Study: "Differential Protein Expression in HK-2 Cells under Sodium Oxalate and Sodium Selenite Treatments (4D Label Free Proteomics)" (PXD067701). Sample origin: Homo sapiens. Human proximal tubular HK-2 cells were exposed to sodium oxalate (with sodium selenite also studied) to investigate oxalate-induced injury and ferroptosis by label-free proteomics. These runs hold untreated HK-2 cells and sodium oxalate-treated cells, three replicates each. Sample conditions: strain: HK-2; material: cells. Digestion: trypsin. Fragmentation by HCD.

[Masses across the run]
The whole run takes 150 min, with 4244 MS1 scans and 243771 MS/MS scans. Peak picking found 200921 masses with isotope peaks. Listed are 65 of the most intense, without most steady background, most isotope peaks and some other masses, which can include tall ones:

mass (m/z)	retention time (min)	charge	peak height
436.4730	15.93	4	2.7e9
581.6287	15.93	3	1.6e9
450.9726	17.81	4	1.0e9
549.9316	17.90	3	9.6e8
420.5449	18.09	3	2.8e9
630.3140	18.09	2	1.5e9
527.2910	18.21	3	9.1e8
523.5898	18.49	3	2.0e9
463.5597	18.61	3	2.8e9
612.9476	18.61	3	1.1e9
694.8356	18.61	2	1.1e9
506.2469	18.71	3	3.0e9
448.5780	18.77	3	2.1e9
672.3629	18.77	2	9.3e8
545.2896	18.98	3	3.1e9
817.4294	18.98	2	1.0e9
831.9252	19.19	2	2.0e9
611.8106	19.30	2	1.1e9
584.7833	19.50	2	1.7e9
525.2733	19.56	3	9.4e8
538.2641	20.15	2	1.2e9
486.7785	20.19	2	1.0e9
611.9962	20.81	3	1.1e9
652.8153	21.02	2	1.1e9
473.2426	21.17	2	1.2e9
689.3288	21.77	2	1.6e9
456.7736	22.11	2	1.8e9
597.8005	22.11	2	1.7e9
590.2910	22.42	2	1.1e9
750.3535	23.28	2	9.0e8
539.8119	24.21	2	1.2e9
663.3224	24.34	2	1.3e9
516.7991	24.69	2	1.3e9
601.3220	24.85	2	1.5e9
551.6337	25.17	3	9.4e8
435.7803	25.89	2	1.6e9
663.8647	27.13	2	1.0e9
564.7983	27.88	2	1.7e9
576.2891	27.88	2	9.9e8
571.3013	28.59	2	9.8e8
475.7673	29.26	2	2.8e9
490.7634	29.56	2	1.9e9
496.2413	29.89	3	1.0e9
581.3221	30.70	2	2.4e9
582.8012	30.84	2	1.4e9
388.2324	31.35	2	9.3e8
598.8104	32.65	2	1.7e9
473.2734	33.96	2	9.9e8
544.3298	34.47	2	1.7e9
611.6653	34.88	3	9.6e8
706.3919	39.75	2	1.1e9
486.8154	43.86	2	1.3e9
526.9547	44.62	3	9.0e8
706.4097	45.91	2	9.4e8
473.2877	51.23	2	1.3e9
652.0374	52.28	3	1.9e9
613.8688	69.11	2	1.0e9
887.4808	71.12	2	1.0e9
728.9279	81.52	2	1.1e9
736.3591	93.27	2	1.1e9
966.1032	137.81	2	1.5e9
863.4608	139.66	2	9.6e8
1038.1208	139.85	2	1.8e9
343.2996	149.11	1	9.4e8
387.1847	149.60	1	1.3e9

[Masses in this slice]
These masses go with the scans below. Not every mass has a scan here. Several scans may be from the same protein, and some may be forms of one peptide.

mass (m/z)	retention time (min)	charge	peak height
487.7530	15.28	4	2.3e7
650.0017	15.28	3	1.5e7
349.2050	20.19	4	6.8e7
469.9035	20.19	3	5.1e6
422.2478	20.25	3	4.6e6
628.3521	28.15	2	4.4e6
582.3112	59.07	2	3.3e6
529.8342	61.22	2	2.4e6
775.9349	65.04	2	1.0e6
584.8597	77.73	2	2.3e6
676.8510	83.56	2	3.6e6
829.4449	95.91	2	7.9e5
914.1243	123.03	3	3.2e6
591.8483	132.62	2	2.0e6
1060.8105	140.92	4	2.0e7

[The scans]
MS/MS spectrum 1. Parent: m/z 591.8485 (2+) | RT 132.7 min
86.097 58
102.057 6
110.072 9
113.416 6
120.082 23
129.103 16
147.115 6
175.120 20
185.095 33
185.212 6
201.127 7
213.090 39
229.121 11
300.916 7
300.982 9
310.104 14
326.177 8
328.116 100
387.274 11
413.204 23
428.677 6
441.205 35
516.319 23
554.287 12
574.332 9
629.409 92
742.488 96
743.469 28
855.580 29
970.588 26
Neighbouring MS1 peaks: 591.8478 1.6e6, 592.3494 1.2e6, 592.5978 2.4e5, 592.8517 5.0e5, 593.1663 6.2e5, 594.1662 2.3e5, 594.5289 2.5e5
Peak labels: {"175.120": "y1 +R", "387.274": "y3 +VL", "516.319": "y4 +E", "629.409": "y5 +L", "742.488": "y6 +I", "855.580": "y7 +L", "970.588": "y8 +D", "213.090": "b2 +DP", "328.116": "b3 +D", "441.205": "b4 +L", "554.287": "b5 +I", "310.104": "b3-H2O", "185.095": "a2", "413.204": "a4", "201.127": "internal DL-CO", "229.121": "internal DL", "86.097": "L/I immonium", "102.057": "E immonium"}
Leading candidate: DPDLILEVLR - 99%
Source protein: La-related protein 4 (LARP4, Q71RC2)

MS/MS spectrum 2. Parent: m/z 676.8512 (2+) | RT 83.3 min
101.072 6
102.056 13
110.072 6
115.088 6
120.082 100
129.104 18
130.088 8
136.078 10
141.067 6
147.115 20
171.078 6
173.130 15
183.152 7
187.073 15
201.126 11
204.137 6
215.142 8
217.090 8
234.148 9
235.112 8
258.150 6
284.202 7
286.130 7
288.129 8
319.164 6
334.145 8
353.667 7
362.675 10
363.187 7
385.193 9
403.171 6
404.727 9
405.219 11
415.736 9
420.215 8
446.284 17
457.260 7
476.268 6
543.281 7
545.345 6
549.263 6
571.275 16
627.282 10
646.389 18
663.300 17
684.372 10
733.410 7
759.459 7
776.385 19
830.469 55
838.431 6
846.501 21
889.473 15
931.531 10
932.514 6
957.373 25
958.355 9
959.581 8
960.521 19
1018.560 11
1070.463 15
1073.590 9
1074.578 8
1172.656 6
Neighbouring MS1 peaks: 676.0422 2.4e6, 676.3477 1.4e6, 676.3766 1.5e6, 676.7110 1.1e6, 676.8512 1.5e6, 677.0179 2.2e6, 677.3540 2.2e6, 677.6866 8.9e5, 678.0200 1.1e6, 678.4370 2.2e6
Peak labels: -
Leading candidate: unknown

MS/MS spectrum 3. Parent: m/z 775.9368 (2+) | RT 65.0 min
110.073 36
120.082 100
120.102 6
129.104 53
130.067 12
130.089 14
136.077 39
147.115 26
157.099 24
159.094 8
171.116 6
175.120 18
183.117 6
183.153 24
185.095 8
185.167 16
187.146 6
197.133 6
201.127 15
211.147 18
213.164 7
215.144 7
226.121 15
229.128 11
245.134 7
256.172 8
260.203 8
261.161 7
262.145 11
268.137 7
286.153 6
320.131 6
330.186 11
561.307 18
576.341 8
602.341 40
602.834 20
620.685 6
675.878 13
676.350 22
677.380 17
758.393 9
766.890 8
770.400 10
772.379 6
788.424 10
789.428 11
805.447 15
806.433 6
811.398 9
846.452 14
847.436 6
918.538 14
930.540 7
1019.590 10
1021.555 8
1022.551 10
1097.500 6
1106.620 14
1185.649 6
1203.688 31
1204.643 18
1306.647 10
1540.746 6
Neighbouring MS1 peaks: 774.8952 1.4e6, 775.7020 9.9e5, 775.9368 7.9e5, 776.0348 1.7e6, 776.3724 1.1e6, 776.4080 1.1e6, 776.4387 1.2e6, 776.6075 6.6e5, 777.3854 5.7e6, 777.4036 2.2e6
Peak labels: {"147.115": "y1 +K", "260.203": "y2 +L", "576.341": "y6", "677.380": "y7 +T", "805.447": "y8 +Q", "918.538": "y9 +L", "1019.590": "y10 +T", "1106.620": "y11 +S", "1203.688": "y12 +P", "602.341": "y12(2+)", "675.878": "y13(2+) +F", "201.127": "b2 +LS", "129.104": "y1-H2O", "130.089": "y1-NH3", "788.424": "y8-NH3", "1185.649": "y12-H2O", "183.117": "b2-H2O", "330.186": "b3-H2O", "120.082": "F immonium"}
Leading candidate: LSFPSTLQTGTGTLK - 99%
Source protein: Puromycin-sensitive aminopeptidase (NPEPPS, P55786) (or a close relative)

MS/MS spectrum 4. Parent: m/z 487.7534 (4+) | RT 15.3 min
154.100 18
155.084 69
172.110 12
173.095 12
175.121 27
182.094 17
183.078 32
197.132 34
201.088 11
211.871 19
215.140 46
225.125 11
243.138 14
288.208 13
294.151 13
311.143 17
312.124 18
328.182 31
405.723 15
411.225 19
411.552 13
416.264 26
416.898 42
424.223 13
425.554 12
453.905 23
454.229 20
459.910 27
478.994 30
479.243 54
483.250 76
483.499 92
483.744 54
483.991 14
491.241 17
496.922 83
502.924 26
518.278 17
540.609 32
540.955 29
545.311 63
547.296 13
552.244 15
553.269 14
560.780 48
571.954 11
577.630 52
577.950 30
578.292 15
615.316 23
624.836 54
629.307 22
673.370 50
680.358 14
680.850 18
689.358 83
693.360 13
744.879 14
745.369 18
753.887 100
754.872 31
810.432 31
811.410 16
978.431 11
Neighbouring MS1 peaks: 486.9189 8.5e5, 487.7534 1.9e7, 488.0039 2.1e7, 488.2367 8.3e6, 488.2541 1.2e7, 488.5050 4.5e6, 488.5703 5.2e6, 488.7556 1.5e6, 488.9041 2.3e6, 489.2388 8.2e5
Peak labels: {"175.121": "y1 +R", "288.208": "y2 +L", "416.264": "y3 +Q", "545.311": "y4 +E", "673.370": "y5 +Q", "810.432": "y6 +H", "405.723": "y6(2+)", "518.278": "y8(2+) +PQ", "624.836": "y10(2+) +GR", "416.898": "y10(3+)", "689.358": "y11(2+) +E", "459.910": "y11(3+)", "753.887": "y12(2+) +E", "502.924": "y12(3+)", "540.609": "y13(3+) +L", "328.182": "y5-H2O(2+)", "680.358": "y11-H2O(2+)", "680.850": "y11-NH3(2+)", "744.879": "y12-H2O(2+)", "745.369": "y12-NH3(2+)", "182.094": "b2-H2O", "183.078": "b2-NH3", "311.143": "b3-H2O", "312.124": "b3-NH3", "424.223": "b4-H2O", "553.269": "b5-H2O", "560.780": "b10-H2O(2+)", "629.307": "b11-H2O(2+)", "172.110": "a2", "483.250": "precursor-H2O(4+)", "483.499": "precursor-NH3(4+)", "173.095": "internal AE-CO", "201.088": "internal AE", "215.140": "internal EL-CO", "225.125": "internal EL-H2O", "243.138": "internal EL", "491.241": "internal PQHQ"}
Leading candidate: QAELEEGRPQHQEQLR - 99%
Source protein: Golgi integral membrane protein 4 (GOLIM4, O00461)

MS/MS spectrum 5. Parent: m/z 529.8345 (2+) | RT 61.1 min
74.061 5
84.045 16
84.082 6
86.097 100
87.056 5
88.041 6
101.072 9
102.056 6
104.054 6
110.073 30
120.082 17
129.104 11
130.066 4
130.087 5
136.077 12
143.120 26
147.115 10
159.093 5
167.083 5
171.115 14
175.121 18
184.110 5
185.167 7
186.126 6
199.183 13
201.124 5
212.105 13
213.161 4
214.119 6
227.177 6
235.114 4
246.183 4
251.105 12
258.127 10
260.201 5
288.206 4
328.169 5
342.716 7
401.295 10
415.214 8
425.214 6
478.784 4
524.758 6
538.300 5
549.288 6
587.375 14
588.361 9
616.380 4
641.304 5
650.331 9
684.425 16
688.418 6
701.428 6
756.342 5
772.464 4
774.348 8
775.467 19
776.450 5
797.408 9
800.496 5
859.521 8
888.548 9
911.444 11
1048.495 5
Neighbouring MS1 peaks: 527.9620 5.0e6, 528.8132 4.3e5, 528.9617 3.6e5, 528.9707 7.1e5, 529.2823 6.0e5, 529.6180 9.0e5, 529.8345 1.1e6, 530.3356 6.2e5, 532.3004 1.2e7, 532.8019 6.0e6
Peak labels: {"147.115": "y1 +K", "260.201": "y2 +L", "587.375": "y5 +VEV", "775.467": "y7 +ST", "888.548": "y8 +I", "171.115": "b2 +GI", "129.104": "y1-H2O", "130.087": "y1-NH3", "143.120": "a2", "74.061": "T immonium", "84.045": "E-H2O immonium", "84.082": "K-NH3 immonium", "86.097": "L/I immonium", "102.056": "E immonium"}
Leading candidate: GIISTVEVLK - 90%
Source protein: Puromycin-sensitive aminopeptidase (NPEPPS, P55786)

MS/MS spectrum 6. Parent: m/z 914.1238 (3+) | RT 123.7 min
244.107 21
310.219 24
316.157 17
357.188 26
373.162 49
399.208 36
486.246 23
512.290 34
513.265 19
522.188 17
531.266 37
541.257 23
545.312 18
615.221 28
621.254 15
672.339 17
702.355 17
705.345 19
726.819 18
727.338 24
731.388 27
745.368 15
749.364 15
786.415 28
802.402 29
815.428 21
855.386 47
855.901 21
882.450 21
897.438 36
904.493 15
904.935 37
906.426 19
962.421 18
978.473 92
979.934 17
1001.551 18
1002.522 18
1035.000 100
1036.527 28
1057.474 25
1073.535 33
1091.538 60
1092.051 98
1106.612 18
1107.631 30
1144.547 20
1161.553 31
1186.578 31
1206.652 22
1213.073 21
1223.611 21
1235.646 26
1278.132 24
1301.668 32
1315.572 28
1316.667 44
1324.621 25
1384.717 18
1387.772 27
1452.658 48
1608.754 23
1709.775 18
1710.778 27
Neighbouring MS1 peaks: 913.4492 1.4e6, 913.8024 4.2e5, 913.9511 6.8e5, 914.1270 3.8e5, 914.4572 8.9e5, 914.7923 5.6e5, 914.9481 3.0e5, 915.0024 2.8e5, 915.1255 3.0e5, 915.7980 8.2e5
Peak labels: {"512.290": "y4", "1057.474": "y9", "1315.572": "y11 +EE", "726.819": "y12(2+) +H", "1709.775": "y15 +TGV", "855.386": "y15(2+)", "904.935": "y16(2+) +V", "1035.000": "y18(2+) +LF", "1091.538": "y19(2+) +I", "1213.073": "y21(2+) +GW", "672.339": "b6", "1710.778": "y15 M+1"}
Leading candidate: SVEGWILFVTGVHEEATEEDIHDK - 90%
Source protein: RNA-binding protein 8A (RBM8A, Q9Y5S9)

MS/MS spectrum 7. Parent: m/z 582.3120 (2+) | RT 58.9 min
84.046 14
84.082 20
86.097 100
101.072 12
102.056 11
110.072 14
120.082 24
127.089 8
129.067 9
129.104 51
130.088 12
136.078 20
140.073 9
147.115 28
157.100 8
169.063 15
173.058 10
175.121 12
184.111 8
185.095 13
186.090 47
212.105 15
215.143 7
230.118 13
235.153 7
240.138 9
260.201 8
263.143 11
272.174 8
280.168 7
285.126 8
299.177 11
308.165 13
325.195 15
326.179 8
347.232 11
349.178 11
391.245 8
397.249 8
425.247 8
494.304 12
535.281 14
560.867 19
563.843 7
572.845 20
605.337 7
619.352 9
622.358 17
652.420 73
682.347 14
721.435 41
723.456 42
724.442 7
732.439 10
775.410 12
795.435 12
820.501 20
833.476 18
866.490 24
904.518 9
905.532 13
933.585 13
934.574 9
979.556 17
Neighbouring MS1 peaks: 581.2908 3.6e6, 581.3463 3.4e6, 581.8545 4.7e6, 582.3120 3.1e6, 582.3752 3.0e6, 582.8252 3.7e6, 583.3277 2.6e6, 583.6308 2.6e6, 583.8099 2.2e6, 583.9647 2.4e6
Peak labels: {"147.115": "y1 +K", "260.201": "y2 +L", "391.245": "y3 +M", "619.352": "y5 +DI", "732.439": "y6 +L", "833.476": "y7 +T", "173.058": "b2 +GD", "129.104": "y1-H2O", "130.088": "y1-NH3", "84.082": "K-NH3 immonium", "86.097": "L/I immonium"}
Leading candidate: GDGTTLDIMLK - 95%
Source protein: Puromycin-sensitive aminopeptidase (NPEPPS, P55786)

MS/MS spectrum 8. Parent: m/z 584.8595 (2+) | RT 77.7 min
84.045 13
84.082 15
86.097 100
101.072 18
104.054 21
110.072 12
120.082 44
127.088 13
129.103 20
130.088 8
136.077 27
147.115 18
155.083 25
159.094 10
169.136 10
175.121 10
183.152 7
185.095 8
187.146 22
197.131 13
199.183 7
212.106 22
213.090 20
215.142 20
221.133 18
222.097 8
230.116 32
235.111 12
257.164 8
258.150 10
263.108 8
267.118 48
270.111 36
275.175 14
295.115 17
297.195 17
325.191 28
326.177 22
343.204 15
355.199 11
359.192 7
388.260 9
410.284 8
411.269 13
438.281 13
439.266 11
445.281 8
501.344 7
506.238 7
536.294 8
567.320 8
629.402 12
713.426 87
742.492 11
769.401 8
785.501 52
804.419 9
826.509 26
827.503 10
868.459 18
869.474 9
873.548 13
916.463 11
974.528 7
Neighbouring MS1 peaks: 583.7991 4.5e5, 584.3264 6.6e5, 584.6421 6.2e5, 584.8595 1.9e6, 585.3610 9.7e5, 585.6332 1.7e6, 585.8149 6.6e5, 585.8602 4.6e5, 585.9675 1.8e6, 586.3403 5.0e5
Peak labels: {"147.115": "y1 +K", "275.175": "y2 +Q", "388.260": "y3 +I", "501.344": "y4 +L", "713.426": "y6 +PD", "826.509": "y7 +L", "230.116": "b3 +GAT", "343.204": "b4 +L", "129.103": "y1-H2O", "130.088": "y1-NH3", "257.164": "y2-H2O", "258.150": "y2-NH3", "212.106": "b3-H2O", "325.191": "b4-H2O", "438.281": "b5-H2O", "101.072": "a2", "326.177": "internal LPD", "567.320": "internal PDLIQ", "84.045": "Q-NH3 immonium", "84.082": "K-NH3 immonium", "86.097": "L/I immonium"}
Leading candidate: GATLLPDLIQK - 99%
Source protein: Puromycin-sensitive aminopeptidase (NPEPPS, P55786)

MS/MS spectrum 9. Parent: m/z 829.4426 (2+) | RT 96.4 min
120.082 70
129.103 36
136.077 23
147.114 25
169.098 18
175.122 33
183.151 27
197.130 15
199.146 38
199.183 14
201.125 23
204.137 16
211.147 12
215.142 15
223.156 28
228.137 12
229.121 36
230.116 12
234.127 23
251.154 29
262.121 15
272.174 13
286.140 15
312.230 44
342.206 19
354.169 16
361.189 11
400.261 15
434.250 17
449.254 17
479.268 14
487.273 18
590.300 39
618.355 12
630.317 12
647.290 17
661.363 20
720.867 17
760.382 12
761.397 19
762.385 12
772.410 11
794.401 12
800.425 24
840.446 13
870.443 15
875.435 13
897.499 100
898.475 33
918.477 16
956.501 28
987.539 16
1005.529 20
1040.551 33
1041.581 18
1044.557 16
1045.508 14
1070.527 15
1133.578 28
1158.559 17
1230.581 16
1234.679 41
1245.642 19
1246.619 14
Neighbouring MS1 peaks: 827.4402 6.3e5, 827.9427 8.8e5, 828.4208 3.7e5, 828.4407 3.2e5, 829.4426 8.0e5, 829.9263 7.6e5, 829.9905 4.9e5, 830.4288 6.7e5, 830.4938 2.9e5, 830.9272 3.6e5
Peak labels: {"175.122": "y1 +R", "590.300": "y6", "800.425": "y8 +PL", "897.499": "y9 +P", "449.254": "y9(2+)", "1044.557": "y10 +F", "1245.642": "y12 +SN", "229.121": "b2 +DL", "342.206": "b3 +L", "761.397": "b7", "840.446": "b8-H2O", "201.125": "a2", "120.082": "F immonium"}
Leading candidate: DLLASNFPPLPGSSSR - 99%
Source protein: La-related protein 4 (LARP4, Q71RC2)

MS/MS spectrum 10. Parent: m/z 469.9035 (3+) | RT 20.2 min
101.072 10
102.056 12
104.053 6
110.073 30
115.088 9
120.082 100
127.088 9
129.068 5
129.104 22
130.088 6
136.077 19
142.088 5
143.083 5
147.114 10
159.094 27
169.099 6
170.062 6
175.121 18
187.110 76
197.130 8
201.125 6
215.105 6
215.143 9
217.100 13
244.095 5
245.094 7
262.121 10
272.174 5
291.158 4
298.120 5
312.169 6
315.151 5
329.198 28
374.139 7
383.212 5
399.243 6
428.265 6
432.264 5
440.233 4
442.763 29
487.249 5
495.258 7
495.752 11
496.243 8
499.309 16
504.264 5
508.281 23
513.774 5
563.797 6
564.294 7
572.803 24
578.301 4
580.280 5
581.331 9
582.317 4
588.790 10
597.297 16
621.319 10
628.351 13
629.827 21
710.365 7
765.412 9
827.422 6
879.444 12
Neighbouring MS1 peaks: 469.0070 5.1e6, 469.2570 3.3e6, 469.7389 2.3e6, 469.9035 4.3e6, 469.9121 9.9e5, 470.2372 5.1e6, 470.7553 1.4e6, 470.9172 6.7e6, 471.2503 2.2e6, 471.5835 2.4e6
Peak labels: {"175.121": "y1 +R", "329.198": "y3 +PG", "428.265": "y4 +V", "499.309": "y5 +A", "628.351": "y6 +E", "765.412": "y7 +H", "383.212": "y7(2+)", "879.444": "y8 +N", "440.233": "y8(2+)", "504.264": "y9(2+) +Q", "597.297": "y10(2+) +W", "215.105": "b2 +DV", "312.169": "y3-NH3", "495.258": "y9-H2O(2+)", "495.752": "y9-NH3(2+)", "588.790": "y10-NH3(2+)", "580.280": "b10-NH3(2+)", "187.110": "a2", "101.072": "Q immonium", "102.056": "E immonium", "110.073": "H immonium", "159.094": "W immonium"}
Leading candidate: DVWQNHEAVPGR - 99%
Source protein: Golgi integral membrane protein 4 (GOLIM4, O00461)

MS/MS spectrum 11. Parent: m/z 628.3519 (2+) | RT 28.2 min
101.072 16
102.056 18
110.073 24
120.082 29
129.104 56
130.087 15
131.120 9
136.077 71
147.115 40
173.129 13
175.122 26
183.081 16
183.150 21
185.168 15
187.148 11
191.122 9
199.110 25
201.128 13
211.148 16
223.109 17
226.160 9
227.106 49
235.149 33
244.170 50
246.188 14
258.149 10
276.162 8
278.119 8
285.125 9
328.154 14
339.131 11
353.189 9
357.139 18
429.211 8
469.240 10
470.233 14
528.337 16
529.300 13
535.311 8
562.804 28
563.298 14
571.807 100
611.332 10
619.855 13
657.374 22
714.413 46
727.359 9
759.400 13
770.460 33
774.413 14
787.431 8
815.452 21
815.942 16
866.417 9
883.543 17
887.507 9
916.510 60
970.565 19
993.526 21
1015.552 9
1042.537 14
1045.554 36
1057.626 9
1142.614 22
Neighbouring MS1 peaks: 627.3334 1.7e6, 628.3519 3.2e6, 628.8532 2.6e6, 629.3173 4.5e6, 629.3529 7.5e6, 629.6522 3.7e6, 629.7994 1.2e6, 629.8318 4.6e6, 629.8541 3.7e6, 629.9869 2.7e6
Peak labels: {"147.115": "y1 +K", "246.188": "y2 +V", "714.413": "y6", "815.452": "y7 +T", "916.510": "y8 +T", "1045.554": "y9 +E", "1142.614": "y10 +P", "571.807": "y10(2+)", "211.148": "b2 +IP", "129.104": "y1-H2O", "130.087": "y1-NH3", "562.804": "y10-H2O(2+)", "563.298": "y10-NH3(2+)", "183.150": "a2", "328.154": "internal PET", "102.056": "E immonium"}
Leading candidate: IPETTPIEEVK - 99%
Source protein: La-related protein 4 (LARP4, Q71RC2)

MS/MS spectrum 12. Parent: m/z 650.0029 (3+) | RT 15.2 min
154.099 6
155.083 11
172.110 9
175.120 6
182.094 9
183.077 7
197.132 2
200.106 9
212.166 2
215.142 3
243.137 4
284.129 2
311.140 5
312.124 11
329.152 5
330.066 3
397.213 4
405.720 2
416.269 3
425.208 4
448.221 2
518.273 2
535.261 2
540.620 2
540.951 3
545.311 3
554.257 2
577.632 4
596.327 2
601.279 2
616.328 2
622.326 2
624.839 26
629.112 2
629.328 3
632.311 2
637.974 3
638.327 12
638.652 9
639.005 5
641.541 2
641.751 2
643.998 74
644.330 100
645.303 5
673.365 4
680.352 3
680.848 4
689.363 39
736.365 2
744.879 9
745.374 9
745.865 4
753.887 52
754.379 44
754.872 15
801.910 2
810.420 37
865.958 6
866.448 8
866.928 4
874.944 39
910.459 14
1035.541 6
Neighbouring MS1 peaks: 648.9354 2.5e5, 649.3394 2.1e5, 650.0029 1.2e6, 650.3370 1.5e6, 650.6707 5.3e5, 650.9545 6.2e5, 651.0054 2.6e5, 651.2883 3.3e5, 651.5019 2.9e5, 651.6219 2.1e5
The same neutral mass as scan 4, at another charge and at about the same time. The peaks in common include that scan's y5, y6, y6(2+), y8(2+), y10(2+), y11(2+), y12(2+) and y13(3+).
Peak labels: {"175.120": "y1 +R", "416.269": "y3 +QL", "545.311": "y4 +E", "673.365": "y5 +Q", "810.420": "y6 +H", "405.720": "y6(2+)", "1035.541": "y8 +PQ", "518.273": "y8(2+)", "596.327": "y9(2+) +R", "624.839": "y10(2+) +G", "689.363": "y11(2+) +E", "753.887": "y12(2+) +E", "540.620": "y13(3+) +L", "874.944": "y14(2+) +E", "910.459": "y15(2+) +A", "200.106": "b2 +QA", "329.152": "b3 +E", "638.327": "b11(2+)", "397.213": "y6-NH3(2+)", "616.328": "y10-NH3(2+)", "680.352": "y11-H2O(2+)", "680.848": "y11-NH3(2+)", "744.879": "y12-H2O(2+)", "745.374": "y12-NH3(2+)", "801.910": "y13-NH3(2+)", "865.958": "y14-H2O(2+)", "866.448": "y14-NH3(2+)", "182.094": "b2-H2O", "183.077": "b2-NH3", "311.140": "b3-H2O", "312.124": "b3-NH3", "425.208": "b4-NH3", "554.257": "b5-NH3", "448.221": "b8-H2O(2+)", "172.110": "a2", "643.998": "precursor-H2O(3+)", "644.330": "precursor-NH3(3+)", "215.142": "internal EL-CO", "243.137": "internal EL", "540.951": "y13(3+) M+1"}
Leading candidate: QAELEEGRPQHQEQLR - 99%
Source protein: Golgi integral membrane protein 4 (GOLIM4, O00461)

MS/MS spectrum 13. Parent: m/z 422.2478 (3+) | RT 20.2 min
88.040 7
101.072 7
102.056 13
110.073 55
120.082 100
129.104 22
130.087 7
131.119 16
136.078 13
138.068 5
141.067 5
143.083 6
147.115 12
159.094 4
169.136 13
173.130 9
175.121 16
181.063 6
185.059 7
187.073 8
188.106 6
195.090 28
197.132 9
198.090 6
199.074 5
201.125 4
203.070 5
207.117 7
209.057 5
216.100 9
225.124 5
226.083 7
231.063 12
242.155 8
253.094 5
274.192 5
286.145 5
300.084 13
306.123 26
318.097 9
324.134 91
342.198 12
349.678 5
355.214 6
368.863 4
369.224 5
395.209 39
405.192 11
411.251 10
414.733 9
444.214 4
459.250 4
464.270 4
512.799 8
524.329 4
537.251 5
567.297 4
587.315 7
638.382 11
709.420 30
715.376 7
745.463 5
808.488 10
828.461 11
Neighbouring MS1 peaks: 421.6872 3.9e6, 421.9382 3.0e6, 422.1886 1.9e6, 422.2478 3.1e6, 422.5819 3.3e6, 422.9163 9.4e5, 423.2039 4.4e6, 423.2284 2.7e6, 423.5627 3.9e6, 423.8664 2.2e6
Peak labels: {"175.121": "y1 +R", "274.192": "y2 +V", "411.251": "y3 +H", "638.382": "y5 +NL", "709.420": "y6 +A", "355.214": "y6(2+)", "808.488": "y7 +V", "242.155": "b2 +LQ", "225.124": "b2-NH3", "101.072": "Q immonium", "110.073": "H immonium"}
Leading candidate: LQNTVANLHVR - 95%
Source protein: Secretory carrier-associated membrane protein 2 (SCAMP2, O15127)

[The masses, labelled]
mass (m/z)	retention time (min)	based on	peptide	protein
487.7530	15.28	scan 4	QAELEEGRPQHQEQLR	GOLIM4
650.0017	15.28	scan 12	QAELEEGRPQHQEQLR	GOLIM4
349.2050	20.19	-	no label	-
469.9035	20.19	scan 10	DVWQNHEAVPGR	GOLIM4
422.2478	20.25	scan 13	LQNTVANLHVR	SCAMP2
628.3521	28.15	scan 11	IPETTPIEEVK	LARP4
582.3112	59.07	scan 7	GDGTTLDIMLK	NPEPPS
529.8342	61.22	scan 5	GIISTVEVLK	NPEPPS
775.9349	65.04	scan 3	LSFPSTLQTGTGTLK	NPEPPS (or a close relative)
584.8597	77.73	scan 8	GATLLPDLIQK	NPEPPS
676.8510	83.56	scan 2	no label	-
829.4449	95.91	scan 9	DLLASNFPPLPGSSSR	LARP4
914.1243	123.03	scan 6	SVEGWILFVTGVHEEATEEDIHDK	RBM8A
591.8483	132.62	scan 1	DPDLILEVLR	LARP4
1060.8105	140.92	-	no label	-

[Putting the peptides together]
- Scans 1, 9 and 11: 3 peptides of La-related protein 4 (LARP4, Q71RC2). These scans cover residues 169-178, 206-216 and 478-493 of its 724 residues.
- Scans 3, 5, 7 and 8: 4 peptides of Puromycin-sensitive aminopeptidase (NPEPPS, P55786). These scans cover residues 131-145, 629-638, 755-765 and 784-794 of its 919 residues. 1 of the peptides could also come from a close relative.
- Scans 4, 10 and 12: 2 peptides of Golgi integral membrane protein 4 (GOLIM4, O00461). These scans cover residues 287-298 and 463-478 of its 696 residues.